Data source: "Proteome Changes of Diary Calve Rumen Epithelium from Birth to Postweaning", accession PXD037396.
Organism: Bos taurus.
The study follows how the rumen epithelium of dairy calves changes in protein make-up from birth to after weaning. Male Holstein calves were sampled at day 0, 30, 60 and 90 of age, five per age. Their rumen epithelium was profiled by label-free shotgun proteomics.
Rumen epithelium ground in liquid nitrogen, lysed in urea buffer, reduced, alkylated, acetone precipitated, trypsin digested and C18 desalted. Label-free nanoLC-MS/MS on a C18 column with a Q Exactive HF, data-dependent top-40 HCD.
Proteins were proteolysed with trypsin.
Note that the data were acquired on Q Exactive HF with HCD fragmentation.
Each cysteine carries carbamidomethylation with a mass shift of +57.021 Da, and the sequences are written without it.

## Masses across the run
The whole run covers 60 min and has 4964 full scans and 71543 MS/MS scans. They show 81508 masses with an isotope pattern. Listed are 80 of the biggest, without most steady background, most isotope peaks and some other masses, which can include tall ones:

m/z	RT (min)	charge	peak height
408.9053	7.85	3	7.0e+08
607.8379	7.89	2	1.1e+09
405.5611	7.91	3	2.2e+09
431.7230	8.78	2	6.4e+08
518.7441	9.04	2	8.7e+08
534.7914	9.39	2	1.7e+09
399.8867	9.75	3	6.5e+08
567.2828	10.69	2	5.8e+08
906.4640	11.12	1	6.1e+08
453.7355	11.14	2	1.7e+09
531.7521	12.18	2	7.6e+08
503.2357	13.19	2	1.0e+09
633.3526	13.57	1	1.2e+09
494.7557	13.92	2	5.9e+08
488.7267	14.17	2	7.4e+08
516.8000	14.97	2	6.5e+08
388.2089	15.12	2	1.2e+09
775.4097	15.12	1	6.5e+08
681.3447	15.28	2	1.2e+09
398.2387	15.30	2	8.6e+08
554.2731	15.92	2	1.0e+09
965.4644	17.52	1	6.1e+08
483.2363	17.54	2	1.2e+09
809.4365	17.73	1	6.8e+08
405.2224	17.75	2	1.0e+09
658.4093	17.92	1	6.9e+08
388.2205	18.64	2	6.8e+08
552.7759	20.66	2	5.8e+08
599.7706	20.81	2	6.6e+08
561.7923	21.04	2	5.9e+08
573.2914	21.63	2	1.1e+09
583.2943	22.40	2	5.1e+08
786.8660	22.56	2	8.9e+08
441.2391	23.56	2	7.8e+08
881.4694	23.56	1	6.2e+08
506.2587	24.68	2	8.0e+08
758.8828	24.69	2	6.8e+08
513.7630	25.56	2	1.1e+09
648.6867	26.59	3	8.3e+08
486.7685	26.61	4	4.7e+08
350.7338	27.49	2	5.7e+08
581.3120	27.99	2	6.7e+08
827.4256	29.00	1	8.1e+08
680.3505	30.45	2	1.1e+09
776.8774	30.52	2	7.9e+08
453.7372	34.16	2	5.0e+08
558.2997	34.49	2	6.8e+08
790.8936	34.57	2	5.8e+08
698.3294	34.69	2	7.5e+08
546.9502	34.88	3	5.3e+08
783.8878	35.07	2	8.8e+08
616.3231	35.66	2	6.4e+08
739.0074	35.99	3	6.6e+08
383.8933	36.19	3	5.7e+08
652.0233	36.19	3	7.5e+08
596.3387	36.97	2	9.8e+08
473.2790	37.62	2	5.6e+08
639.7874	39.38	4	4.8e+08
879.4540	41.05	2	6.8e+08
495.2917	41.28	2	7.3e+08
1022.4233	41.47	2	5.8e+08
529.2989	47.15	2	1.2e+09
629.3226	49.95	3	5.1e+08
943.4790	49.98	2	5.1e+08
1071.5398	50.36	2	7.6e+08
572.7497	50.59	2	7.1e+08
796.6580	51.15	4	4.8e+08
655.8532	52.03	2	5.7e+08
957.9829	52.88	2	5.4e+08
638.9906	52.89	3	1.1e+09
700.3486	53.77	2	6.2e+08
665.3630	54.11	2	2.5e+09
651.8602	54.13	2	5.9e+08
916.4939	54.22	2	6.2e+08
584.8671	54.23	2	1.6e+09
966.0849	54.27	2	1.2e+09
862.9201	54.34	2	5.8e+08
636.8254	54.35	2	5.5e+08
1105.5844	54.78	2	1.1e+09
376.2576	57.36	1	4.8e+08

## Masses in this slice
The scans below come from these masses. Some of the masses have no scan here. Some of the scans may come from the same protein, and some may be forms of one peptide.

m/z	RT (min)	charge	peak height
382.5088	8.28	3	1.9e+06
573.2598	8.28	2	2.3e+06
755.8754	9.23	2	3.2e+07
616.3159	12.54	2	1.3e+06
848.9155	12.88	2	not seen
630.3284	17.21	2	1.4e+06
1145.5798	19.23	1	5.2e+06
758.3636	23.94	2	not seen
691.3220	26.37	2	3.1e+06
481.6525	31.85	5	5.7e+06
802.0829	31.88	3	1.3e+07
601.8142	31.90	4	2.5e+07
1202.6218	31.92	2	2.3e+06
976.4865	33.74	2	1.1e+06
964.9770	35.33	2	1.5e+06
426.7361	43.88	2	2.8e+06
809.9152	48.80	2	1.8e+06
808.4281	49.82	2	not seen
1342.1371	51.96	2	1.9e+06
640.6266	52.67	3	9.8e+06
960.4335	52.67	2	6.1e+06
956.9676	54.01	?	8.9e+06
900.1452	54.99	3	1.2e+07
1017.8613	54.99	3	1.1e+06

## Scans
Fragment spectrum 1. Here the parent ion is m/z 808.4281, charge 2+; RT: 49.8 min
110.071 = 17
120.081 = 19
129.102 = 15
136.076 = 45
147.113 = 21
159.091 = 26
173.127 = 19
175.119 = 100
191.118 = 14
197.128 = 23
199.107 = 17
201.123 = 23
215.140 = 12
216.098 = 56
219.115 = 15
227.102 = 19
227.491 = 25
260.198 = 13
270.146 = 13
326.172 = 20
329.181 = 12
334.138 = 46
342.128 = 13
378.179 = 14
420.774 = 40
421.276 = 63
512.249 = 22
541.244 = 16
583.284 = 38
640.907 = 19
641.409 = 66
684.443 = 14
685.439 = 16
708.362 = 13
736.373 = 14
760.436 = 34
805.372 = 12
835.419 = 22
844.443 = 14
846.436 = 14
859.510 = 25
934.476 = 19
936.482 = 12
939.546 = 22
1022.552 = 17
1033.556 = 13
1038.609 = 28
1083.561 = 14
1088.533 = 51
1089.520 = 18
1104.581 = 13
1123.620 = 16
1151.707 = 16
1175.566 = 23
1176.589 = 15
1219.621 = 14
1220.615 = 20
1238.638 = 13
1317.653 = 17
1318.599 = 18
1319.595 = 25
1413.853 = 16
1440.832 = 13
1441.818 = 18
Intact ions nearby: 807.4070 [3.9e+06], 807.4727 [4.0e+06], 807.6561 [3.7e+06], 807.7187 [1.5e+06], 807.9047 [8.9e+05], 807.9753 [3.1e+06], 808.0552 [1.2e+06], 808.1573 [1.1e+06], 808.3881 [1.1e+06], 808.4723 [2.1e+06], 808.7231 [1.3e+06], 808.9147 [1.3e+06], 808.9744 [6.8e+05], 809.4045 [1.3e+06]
Sequence: [+26.0157]-LGEWAVVTGSTDGIGK
Conf.: uncertain
Alternative assignments: none close
Peaks accounted for:
y1-H2O	129.102
y1	147.113
imm. W	159.091
b2	197.128
b3	326.172
b4	512.249
b5	583.284
y9	835.419
y10	934.476
y11	1033.556
y12	1104.581

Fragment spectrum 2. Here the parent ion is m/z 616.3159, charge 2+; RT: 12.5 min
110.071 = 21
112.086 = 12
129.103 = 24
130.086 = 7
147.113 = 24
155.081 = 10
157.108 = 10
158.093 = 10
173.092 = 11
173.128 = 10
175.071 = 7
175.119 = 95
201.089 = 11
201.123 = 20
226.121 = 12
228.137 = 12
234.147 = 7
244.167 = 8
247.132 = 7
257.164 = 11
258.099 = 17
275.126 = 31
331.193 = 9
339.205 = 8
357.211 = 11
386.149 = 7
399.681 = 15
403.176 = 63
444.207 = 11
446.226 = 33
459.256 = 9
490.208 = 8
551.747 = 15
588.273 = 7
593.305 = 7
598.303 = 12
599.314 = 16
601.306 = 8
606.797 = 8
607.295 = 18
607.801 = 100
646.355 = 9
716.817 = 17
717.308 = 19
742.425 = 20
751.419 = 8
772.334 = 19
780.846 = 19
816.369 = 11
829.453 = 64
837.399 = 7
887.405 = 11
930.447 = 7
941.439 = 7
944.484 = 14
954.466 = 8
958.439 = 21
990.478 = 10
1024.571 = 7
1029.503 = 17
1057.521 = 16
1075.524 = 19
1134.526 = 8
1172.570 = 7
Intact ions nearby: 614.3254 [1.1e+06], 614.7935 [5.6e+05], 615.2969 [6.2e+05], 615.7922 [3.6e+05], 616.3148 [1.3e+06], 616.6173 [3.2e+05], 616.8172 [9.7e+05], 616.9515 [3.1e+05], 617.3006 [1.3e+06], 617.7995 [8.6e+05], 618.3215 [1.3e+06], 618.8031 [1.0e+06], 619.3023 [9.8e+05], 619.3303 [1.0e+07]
Sequence: RMDSPASAAAVR
Conf.: secure
Alternative assignments: none close
Peaks accounted for:
imm. R-NH3	112.086
y1-H2O	157.108
y1-NH3	158.093
y1	175.119
y2-NH3	257.164
b3-NH3	386.149
b8-H2O++	399.681
b3	403.176
b9++	444.207
b4	490.208
prec-NH3++	607.801
y8	742.425
b8	816.369
y9	829.453
b9	887.405
a10	930.447
y10	944.484
b10	958.439
b11	1057.521
y11	1075.524

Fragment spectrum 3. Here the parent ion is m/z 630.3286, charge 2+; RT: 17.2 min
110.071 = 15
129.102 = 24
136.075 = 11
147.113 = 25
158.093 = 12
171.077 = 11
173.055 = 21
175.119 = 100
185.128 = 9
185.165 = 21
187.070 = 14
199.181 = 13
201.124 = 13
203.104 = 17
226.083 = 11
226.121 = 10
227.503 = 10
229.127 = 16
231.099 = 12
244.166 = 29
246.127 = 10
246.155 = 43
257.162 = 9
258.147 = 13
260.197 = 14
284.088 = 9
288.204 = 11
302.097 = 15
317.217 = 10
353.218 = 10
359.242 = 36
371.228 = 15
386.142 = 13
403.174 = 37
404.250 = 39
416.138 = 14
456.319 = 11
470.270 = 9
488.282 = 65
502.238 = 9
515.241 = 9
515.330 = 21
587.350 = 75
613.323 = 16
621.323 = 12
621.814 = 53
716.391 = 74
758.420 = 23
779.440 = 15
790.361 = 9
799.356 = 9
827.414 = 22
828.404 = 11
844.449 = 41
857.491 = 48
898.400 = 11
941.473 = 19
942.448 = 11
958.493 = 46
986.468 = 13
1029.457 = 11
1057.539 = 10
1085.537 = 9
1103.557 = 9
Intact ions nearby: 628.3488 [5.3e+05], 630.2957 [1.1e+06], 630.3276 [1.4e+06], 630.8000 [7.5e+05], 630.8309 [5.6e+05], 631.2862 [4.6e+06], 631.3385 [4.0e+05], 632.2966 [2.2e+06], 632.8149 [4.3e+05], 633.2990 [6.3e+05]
Sequence: RMDVPSSAAAVR
Conf.: probable
Alternative assignments: none close
Peaks accounted for:
y1-NH3	158.093
y1	175.119
y2-NH3	257.162
b3-NH3	386.142
b3	403.174
y5-NH3	470.270
b4	502.238
prec-H2O++	621.323
prec-NH3++	621.814
y8	758.420
y9	857.491
b9-NH3	898.400
b10	986.468
a11	1057.539
b11	1085.537
y11	1103.557
Probably mixed in: DGENQEVEIAR, charge 2, m/z 630.30; its peaks: b2 173.055, y2 246.155, b3 302.097, y3 359.242, b4 416.138, y4 488.282, y5 587.350, y6 716.391, y7 844.449, y8 958.493

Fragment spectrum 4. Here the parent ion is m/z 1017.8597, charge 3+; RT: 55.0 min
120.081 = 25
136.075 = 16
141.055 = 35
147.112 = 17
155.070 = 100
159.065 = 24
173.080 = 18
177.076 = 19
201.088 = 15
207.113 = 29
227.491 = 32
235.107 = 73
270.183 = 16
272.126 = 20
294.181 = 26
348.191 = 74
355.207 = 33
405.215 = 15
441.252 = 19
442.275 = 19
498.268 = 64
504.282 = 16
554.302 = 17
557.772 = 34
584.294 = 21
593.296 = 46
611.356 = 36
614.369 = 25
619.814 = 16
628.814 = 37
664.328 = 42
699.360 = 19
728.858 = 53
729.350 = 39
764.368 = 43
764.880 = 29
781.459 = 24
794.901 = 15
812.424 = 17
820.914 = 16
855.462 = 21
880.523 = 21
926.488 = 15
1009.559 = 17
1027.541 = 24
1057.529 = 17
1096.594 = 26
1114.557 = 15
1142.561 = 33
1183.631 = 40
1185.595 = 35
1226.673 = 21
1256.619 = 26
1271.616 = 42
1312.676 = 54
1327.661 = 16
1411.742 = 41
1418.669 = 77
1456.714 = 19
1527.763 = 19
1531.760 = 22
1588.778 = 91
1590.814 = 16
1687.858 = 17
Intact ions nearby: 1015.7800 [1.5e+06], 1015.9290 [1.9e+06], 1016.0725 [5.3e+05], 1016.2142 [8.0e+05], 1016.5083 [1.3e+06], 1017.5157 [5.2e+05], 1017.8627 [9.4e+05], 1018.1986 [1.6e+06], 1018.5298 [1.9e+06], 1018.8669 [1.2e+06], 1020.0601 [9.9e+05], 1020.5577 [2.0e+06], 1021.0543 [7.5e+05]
Sequence: RTGPAASTLSDGAAAEALVESSEVAVIGFFK
Conf.: secure
Alternative assignments: none close
Peaks accounted for:
imm. F	120.081
y1	147.112
int. AE	201.088
int. VAV	270.183
int. AAE	272.126
y2	294.181
y3	441.252
y4	498.268
b6	554.302
b12++	557.772
b13-H2O++	584.294
b13++	593.296
y5	611.356
b14-H2O++	619.814
b14++	628.814
b15++	664.328
b16++	728.858
b17++	764.368
y7	781.459
b18++	820.914
b9	855.462
y8	880.523
y9	1009.559
b11	1057.529
y10	1096.594
b12	1114.557
y11	1183.631
b13	1185.595
b14	1256.619
y12	1312.676
b15	1327.661
y13	1411.742
b16	1456.714
b17	1527.763

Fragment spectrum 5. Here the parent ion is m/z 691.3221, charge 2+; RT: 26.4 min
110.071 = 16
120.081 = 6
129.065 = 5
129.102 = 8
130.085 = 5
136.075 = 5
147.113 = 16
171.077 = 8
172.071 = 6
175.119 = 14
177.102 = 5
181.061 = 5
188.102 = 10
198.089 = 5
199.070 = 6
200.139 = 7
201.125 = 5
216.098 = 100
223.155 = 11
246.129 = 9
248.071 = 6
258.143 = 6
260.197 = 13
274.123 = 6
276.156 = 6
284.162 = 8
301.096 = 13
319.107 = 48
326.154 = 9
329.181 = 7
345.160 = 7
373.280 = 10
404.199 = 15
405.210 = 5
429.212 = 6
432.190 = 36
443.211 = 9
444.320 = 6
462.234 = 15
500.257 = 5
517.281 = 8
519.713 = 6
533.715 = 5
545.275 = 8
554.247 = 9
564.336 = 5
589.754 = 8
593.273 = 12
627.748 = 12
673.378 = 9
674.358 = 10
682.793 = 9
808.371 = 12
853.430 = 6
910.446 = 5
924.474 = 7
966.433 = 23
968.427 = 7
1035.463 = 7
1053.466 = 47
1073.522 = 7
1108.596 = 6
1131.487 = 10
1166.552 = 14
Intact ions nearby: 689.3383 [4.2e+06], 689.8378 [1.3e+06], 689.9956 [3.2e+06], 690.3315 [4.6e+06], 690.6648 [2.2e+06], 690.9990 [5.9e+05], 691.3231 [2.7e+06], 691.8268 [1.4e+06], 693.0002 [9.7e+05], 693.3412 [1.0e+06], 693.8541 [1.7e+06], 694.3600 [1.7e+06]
Sequence: TNISGTSQMWEK
Conf.: secure
Alternative assignments: none close
Peaks accounted for:
y1-H2O	129.102
y1-NH3	130.085
y1	147.113
a2	188.102
b2-H2O	198.089
b2-NH3	199.070
b2	216.098
y2-H2O	258.143
y2	276.156
b3	329.181
y3	462.234
y4	593.273
y6	808.371
y8	966.433
y9-H2O	1035.463
y9	1053.466
y10	1166.552

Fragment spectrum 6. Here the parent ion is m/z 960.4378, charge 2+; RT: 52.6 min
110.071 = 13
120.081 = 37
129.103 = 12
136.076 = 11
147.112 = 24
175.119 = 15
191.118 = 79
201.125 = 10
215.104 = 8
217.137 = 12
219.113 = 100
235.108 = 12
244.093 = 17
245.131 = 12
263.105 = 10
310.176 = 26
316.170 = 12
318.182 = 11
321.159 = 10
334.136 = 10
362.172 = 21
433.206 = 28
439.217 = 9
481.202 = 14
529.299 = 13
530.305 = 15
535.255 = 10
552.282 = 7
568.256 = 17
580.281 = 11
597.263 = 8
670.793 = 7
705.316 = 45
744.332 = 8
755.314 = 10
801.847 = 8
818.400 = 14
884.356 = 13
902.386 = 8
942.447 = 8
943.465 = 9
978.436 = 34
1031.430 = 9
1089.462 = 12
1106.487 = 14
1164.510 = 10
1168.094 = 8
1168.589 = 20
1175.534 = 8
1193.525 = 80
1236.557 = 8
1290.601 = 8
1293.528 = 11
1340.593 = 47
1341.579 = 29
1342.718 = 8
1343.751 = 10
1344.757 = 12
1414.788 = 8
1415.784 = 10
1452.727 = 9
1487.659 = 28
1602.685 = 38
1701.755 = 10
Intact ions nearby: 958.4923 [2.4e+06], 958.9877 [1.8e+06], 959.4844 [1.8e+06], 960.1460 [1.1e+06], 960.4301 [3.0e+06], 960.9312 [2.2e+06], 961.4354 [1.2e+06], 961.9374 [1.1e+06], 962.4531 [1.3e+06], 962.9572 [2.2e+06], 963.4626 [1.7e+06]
Sequence: AFVDFFSQCLHEEYK
Conf.: secure
Alternative assignments: none close
Peaks accounted for:
imm. H	110.071
imm. F	120.081
y1-H2O	129.103
imm. Y	136.076
y1	147.112
a2	191.118
int. VD	215.104
b2	219.113
int. FS	235.108
y2	310.176
b3	318.182
int. FVD	362.172
b4	433.206
y3	439.217
y7-NH3++	481.202
a5	552.282
y4	568.256
b5	580.281
y9++	597.263
y10++	670.793
y5	705.316
y11++	744.332
y12++	801.847
y6	818.400
b8	942.447
y7	978.436
y8-NH3	1089.462
y8	1106.487
y9	1193.525
y10	1340.593
y11	1487.659
y12	1602.685
y13	1701.755

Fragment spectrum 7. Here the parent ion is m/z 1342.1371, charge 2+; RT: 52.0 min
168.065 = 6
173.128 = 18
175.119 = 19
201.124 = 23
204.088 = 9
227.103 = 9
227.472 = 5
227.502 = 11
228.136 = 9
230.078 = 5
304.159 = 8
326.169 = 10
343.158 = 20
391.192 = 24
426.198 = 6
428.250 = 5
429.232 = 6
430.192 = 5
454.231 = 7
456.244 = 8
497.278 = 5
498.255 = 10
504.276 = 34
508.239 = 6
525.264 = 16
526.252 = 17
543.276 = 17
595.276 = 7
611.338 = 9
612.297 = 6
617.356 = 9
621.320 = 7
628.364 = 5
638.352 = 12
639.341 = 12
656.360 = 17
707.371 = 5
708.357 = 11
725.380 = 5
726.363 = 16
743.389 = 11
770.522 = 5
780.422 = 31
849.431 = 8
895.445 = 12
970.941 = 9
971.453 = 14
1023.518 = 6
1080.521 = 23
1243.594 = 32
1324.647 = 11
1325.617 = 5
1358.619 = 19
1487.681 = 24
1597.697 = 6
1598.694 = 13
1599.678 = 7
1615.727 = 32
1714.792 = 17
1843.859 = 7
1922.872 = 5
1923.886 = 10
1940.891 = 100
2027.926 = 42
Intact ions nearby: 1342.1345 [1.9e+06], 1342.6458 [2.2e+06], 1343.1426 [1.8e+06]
Sequence: TVLDNLSPEVQEDYGQDYILSER
Conf.: secure
Alternative assignments: none close
Peaks accounted for:
a2	173.128
y1	175.119
b2	201.124
int. PE	227.103
int. NL	228.136
int. DN	230.078
y2	304.159
int. PEV	326.169
int. LDN	343.158
y3	391.192
b4	429.232
int. DNLS	430.192
int. PEVQ	454.231
int. LDNL	456.244
y4	504.276
b5-H2O	525.264
b5-NH3	526.252
b5	543.276
y5	617.356
a6	628.364
b6-H2O	638.352
b6-NH3	639.341
b6	656.360
b7-H2O	725.380
b7-NH3	726.363
b7	743.389
y6	780.422
y7	895.445
y16++	970.941
y8	1023.518
y9	1080.521
y10	1243.594
y11	1358.619
y12	1487.681
y13-H2O	1597.697
y13-NH3	1598.694
y13	1615.727
y14	1714.792
y15	1843.859
y16-H2O	1922.872
y16-NH3	1923.886
y16	1940.891
y17	2027.926

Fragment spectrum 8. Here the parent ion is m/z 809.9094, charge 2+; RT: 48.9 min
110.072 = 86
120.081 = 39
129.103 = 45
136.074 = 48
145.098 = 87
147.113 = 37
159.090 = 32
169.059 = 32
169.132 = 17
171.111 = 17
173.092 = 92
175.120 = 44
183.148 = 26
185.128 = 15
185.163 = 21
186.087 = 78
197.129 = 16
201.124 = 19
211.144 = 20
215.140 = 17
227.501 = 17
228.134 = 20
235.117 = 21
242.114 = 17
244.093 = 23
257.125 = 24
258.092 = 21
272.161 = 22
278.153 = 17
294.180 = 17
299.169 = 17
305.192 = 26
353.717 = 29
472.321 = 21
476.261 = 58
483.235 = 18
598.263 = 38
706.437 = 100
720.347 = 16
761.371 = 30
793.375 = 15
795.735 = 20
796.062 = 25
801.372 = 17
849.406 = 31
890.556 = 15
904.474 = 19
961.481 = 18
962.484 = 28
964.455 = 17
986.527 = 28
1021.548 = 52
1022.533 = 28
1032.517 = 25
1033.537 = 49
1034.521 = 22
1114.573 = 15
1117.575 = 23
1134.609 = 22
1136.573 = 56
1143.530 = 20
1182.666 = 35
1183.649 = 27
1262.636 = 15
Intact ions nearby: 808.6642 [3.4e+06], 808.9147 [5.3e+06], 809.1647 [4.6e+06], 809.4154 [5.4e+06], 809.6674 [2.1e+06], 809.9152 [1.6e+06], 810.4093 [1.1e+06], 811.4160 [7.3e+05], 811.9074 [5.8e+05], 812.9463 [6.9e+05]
Sequence: GQATDIAIQ[+0.9840]AEEIMK
Conf.: probable
Alternative assignments: none close
Peaks accounted for:
y1-H2O	129.103
y1	147.113
b2-NH3	169.059
b2	186.087
b3	257.125
y2	278.153
y6	720.347
y7	849.406
y8	962.484
y9	1033.537

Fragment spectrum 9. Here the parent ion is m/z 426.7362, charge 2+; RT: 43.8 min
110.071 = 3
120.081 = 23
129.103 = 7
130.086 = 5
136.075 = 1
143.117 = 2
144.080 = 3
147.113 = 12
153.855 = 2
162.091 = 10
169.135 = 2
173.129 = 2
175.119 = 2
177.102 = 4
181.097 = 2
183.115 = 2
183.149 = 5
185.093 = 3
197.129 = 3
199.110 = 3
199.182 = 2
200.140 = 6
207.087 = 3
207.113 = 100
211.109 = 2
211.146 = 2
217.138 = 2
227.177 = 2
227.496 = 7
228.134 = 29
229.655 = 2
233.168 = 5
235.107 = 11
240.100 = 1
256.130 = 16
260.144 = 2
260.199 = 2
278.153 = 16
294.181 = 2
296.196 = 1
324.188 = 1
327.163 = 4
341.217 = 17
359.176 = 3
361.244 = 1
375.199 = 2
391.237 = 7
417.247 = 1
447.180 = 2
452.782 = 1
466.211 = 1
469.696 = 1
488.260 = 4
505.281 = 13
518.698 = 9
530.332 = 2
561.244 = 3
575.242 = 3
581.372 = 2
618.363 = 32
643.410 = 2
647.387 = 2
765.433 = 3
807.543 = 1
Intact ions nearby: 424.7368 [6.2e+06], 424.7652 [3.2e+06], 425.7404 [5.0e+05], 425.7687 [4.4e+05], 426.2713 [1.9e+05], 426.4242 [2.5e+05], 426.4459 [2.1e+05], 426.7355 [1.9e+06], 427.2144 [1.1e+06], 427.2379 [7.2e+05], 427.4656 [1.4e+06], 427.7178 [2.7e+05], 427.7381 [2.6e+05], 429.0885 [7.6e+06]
Sequence: SFLNLMK
Conf.: secure
Alternative assignments: none close
Peaks accounted for:
imm. F	120.081
y1-H2O	129.103
y1-NH3	130.086
y1	147.113
int. LN-CO	200.140
a2	207.113
int. LN	228.134
b2	235.107
y2-H2O	260.144
y2	278.153
int. LNL	341.217
int. NLM	359.176
y3	391.237
y4	505.281
y5	618.363
y6	765.433

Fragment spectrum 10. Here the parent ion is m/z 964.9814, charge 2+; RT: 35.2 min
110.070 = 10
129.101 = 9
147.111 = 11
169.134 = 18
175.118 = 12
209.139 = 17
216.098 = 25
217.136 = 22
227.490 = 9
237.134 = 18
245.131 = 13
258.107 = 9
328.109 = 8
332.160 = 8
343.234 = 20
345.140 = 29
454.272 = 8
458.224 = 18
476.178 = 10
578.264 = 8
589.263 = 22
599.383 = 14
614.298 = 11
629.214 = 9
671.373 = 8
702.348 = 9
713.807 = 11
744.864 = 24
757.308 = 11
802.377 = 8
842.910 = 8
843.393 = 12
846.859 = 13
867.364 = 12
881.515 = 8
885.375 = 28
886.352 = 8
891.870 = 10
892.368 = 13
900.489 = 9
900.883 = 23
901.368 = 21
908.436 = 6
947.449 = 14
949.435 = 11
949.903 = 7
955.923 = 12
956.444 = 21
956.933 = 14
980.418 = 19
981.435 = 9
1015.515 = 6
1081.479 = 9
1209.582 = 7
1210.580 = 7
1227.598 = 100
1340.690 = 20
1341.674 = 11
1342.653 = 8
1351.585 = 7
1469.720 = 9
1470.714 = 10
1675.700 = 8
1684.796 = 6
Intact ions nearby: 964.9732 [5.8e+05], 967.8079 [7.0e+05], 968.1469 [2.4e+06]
Sequence: LMSQELPDDWDKQPVK
Conf.: secure
Alternative assignments: none close
Peaks accounted for:
y1-H2O	129.101
y1	147.111
a2	217.136
b2	245.131
b3	332.160
y3	343.234
int. SQE	345.140
y4-NH3	454.272
int. SQEL	458.224
int. MSQE	476.178
b5	589.263
y5	599.383
y10++	614.298
int. PDDWD	629.214
b6	702.348
int. PDDWDK	757.308
y14++	842.910
y7	900.489
y15++	908.436
prec-NH3++	956.444
y8	1015.515
y10-H2O	1209.582
y10-NH3	1210.580
y10	1227.598
y11	1340.690
y12	1469.720
y12 iso1	1470.714
y14	1684.796

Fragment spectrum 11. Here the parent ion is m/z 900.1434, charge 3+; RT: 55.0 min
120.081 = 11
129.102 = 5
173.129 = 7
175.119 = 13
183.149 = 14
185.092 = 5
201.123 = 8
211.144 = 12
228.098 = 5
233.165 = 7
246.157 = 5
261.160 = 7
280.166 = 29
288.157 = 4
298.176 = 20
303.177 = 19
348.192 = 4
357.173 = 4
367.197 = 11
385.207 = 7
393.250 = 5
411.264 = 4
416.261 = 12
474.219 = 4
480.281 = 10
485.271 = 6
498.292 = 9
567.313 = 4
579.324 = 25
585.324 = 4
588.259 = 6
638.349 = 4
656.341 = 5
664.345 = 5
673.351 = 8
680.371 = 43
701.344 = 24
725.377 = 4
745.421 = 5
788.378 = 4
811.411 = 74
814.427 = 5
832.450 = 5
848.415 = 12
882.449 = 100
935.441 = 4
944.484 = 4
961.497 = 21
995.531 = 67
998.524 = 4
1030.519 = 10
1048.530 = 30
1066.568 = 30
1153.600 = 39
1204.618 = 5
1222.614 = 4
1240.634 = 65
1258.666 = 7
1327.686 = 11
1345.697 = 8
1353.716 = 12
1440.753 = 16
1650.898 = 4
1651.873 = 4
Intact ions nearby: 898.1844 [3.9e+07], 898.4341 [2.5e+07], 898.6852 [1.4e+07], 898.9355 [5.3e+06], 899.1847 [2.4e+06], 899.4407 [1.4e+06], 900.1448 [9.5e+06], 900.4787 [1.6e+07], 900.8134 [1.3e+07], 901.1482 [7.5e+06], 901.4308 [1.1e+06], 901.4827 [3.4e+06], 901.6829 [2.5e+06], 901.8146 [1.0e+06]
Sequence: SEKENIFLSPLSISSALAMTYLGAR
Conf.: favoured
Alternative assignments: none close
Peaks accounted for:
imm. F	120.081
int. LS-CO	173.129
y1	175.119
int. PL-CO	183.149
int. SP	185.092
int. LS	201.123
int. PL	211.144
int. IF-CO	233.165
y2	246.157
int. IF	261.160
int. LSP-H2O	280.166
int. SIS	288.157
int. LSP	298.176
y3	303.177
int. FLS	348.192
int. ENI	357.173
int. SPLS	385.207
y4	416.261
b4	474.219
int. KENI	485.271
int. PLSIS	498.292
y5	579.324
int. PLSISS	585.324
b5	588.259
b12-H2O++	664.345
b12++	673.351
y6	680.371
b6	701.344
y7	811.411
b7	848.415
y8	882.449
b8	961.497
y9	995.531
b9-H2O	1030.519
b9	1048.530
y10	1066.568
y11	1153.600
y12-H2O	1222.614
y12	1240.634
b11	1258.666
b12-H2O	1327.686
b12	1345.697
y13	1353.716
y14	1440.753
y16	1650.898

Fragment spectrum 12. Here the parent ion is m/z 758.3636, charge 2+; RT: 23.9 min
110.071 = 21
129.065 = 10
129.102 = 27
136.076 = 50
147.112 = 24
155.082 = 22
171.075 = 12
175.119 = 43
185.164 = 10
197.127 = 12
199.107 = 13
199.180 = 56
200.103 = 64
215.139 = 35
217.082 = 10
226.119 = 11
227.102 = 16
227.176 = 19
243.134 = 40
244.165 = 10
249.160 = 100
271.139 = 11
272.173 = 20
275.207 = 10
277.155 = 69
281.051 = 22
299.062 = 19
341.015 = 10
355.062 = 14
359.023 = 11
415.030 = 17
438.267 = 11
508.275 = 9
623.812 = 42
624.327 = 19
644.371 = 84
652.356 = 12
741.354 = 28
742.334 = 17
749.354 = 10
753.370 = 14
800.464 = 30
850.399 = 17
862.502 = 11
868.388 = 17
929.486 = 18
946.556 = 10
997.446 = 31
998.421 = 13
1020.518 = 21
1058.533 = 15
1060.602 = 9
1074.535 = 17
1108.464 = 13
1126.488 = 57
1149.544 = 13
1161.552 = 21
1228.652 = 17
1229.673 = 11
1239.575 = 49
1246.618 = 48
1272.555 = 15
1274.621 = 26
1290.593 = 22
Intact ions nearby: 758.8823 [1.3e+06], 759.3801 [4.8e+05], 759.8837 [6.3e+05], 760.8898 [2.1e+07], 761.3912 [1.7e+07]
Sequence: YLIEEDEDAYKK
Conf.: secure
Alternative assignments: none close
Peaks accounted for:
y1-H2O	129.102
imm. Y	136.076
y1	147.112
a2	249.160
y2	275.207
b2	277.155
y3	438.267
y5	624.327
prec-H2O++	749.354
y6	753.370
y7-H2O	850.399
y7	868.388
y8	997.446
y9-H2O	1108.464
y9	1126.488
y10	1239.575

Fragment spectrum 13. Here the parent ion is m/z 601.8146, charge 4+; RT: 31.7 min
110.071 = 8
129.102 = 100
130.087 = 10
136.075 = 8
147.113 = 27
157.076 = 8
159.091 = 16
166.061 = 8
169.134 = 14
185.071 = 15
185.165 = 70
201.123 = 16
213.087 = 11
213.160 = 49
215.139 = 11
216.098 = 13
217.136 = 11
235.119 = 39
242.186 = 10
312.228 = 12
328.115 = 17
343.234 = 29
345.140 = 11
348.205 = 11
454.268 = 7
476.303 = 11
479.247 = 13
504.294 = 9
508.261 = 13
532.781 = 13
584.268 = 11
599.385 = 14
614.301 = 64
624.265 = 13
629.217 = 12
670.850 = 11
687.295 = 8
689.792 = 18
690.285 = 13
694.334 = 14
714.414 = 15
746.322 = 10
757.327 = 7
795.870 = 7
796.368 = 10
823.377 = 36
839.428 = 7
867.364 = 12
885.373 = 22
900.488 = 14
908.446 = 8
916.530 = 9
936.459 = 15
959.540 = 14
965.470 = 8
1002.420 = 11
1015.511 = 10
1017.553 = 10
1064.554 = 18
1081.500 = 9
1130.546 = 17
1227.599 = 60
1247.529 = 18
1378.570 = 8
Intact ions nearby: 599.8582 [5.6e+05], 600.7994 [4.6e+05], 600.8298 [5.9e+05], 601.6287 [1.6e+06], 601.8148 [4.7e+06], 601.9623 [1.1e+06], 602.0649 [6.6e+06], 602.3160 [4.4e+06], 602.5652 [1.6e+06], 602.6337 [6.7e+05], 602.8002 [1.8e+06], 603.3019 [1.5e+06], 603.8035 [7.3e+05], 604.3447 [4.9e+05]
Relative to scan 10, the neutral mass is about 475.28 Da heavier. The peaks in common include scan 10's y1, y3, y5, y7, y8, y10, y10++ and y15++. Moved by the same mass: scan 10's b5 to 1064.554 (b9 here).
Sequence: IKPHLMSQELPDDWDKQPVK
Conf.: secure
Alternative assignments: none close
Peaks accounted for:
imm. H	110.071
y1-H2O	129.102
y1-NH3	130.087
y1	147.113
imm. W	159.091
b2	242.186
int. PDD	328.115
y3	343.234
int. SQE	345.140
int. PHL	348.205
y4-NH3	454.268
b4	476.303
y8++	508.261
b9++	532.781
y5	599.385
y10++	614.301
int. PDDWD	629.217
y11++	670.850
int. PHLMSQ	694.334
y6	714.414
y7	900.488
y15++	908.446
y8	1015.511
b9	1064.554
y9	1130.546
y10	1227.599

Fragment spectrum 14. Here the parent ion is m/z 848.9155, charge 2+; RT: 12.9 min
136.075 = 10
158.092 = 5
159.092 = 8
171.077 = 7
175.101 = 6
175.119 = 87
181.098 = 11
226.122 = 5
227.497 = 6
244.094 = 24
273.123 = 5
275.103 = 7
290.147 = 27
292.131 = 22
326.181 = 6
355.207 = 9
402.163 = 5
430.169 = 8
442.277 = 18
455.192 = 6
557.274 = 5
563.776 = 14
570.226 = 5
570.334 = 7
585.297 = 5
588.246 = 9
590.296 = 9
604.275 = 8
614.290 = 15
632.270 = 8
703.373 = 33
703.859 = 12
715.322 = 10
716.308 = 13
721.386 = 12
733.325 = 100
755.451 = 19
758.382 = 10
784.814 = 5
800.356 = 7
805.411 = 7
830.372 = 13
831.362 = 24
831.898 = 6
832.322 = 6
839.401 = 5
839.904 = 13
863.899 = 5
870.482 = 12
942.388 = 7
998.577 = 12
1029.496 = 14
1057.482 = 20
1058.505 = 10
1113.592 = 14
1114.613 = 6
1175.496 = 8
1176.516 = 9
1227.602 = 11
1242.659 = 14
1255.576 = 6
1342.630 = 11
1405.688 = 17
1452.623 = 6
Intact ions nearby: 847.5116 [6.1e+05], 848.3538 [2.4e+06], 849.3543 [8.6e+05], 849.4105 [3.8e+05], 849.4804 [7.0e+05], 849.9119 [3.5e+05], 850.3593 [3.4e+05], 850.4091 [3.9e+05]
Sequence: YQYEDKDGKQPLGR
Conf.: secure
Alternative assignments: none close
Peaks accounted for:
imm. Y	136.075
y1-NH3	158.092
y1	175.119
b2-NH3	275.103
b2	292.131
y4	442.277
b3	455.192
y5	570.334
y7	755.451
y13-H2O++	758.382
prec-H2O++	839.904
y8	870.482
b7	942.388
y9	998.577
y10	1113.592
y11	1242.659
b10	1255.576
y12	1405.688

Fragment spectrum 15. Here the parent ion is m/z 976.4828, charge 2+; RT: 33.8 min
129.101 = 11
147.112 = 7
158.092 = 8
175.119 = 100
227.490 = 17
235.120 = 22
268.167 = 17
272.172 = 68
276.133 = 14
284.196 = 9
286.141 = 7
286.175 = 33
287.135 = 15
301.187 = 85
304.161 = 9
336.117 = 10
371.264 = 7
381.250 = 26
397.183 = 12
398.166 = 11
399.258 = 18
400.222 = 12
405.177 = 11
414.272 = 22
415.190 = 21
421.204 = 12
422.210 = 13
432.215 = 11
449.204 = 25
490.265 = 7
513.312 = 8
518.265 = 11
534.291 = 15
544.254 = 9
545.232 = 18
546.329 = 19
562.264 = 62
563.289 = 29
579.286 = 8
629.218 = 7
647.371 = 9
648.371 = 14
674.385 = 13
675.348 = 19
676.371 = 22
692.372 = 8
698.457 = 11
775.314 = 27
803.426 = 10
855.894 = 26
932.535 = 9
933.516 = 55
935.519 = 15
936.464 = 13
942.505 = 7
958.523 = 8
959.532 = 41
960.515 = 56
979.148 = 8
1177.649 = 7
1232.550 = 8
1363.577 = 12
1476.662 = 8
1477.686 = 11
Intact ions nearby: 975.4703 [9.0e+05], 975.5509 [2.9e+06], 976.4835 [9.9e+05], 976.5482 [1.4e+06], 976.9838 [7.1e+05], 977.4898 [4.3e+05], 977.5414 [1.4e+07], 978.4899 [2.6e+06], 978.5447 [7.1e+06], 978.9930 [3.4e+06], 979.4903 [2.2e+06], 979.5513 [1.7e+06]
Sequence: IKPHLMSQELPDDWDK
Conf.: probable
Alternative assignments: none close
Peaks accounted for:
y1-H2O	129.101
y1	147.112
y4-H2O	545.232
y6	775.314
y14++	855.894
b8	935.519
b10	1177.649
y10	1232.550
y11	1363.577
y12	1476.662

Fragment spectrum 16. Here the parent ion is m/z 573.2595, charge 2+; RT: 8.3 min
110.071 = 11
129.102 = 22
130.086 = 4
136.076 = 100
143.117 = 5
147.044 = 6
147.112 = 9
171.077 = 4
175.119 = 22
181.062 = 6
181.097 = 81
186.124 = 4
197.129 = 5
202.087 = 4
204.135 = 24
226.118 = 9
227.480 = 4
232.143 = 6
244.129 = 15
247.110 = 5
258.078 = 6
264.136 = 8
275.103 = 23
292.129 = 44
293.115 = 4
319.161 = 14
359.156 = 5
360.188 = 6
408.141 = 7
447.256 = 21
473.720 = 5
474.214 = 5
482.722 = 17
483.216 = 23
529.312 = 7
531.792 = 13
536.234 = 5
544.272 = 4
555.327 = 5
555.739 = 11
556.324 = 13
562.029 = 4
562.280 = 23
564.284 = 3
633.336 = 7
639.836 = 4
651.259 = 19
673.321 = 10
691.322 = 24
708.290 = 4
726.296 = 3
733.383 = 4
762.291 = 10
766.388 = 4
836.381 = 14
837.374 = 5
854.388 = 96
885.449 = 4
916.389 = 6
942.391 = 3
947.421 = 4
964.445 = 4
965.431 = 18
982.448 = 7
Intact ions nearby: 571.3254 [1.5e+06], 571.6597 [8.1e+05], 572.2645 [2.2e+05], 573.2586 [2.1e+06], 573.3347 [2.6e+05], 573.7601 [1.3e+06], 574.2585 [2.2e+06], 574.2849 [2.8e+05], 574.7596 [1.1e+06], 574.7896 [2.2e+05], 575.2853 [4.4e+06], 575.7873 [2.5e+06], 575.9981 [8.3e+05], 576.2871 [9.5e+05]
Relative to scan 14, the neutral mass is about 551.31 Da lighter. Shared peaks include that scan's b2 and b7. Shifted by that mass: that scan's y7 to 204.135 (y2 here), y8 to 319.161 (y3 here), y9 to 447.256 (y4 here), y10 to 562.280 (y5 here), y12 to 854.388 (y7 here).
Sequence: YQYEDKDGK
Conf.: secure
Alternative assignments: none close
Peaks accounted for:
y1-H2O	129.102
y1-NH3	130.086
imm. Y	136.076
y1	147.112
y2-H2O	186.124
y2	204.135
int. DK	244.129
a2	264.136
b2-NH3	275.103
b2	292.129
int. YE	293.115
y3	319.161
int. DKD	359.156
int. YED	408.141
y4	447.256
y8-H2O++	482.722
y8-NH3++	483.216
int. YEDK	536.234
y5-H2O	544.272
y5	562.280
y6-H2O	673.321
y6	691.322
y7-H2O	836.381
y7	854.388
b7	942.391
y8-H2O	964.445
y8	982.448

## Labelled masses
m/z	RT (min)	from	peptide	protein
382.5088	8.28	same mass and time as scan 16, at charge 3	YQYEDKDGK	AKR7A2
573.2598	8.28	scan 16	YQYEDKDGK	AKR7A2
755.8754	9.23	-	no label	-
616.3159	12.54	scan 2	RMDSPASAAAVR	AKR7A2
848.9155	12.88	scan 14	YQYEDKDGKQPLGR	AKR7A2
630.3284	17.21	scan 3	RMDVPSSAAAVR	a variant or close relative of AKR7A2
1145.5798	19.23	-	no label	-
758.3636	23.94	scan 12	YLIEEDEDAYKK	RPL5
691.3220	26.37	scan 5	TNISGTSQMWEK	HSD17B2
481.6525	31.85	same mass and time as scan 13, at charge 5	IKPHLMSQELPDDWDKQPVK	P4HB
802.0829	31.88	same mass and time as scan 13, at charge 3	IKPHLMSQELPDDWDKQPVK	P4HB
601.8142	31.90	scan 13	IKPHLMSQELPDDWDKQPVK	P4HB
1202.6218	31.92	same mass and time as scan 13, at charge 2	IKPHLMSQELPDDWDKQPVK	P4HB
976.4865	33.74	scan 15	IKPHLMSQELPDDWDK	P4HB
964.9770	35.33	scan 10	LMSQELPDDWDKQPVK	P4HB
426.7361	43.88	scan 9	SFLNLMK	HSD17B2
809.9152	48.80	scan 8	GQATDIAIQ[+0.9840]AEEIMK	CLPP
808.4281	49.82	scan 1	[+26.0157]-LGEWAVVTGSTDGIGK (only a guess)	HSD17B12, if the peptide is right
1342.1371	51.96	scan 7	TVLDNLSPEVQEDYGQDYILSER	HSD17B2
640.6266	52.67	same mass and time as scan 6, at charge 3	AFVDFFSQCLHEEYK	HSD17B12
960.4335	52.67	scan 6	AFVDFFSQCLHEEYK	HSD17B12
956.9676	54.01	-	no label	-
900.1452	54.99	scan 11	SEKENIFLSPLSISSALAMTYLGAR (uncertain)	-
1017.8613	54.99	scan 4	RTGPAASTLSDGAAAEALVESSEVAVIGFFK	P4HB

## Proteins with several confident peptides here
- Scans 2, 3, 14 and 16: 4 peptides of Aldo-keto reductase family 7 member A2 (AKR7A2, A0AAA9S338) or of its close relatives.
- Scans 4, 10, 13 and 15: 4 peptides of Protein disulfide-isomerase (P4HB, P05307). These scans cover residues 134-164 and 353-372 of its 510 residues.
- Scans 5, 7 and 9: 3 peptides of 17-beta hydroxysteroid dehydrogenase 2 (HSD17B2, Q0PHW6). These scans cover residues 268-279 and 283-312 of its 388 residues.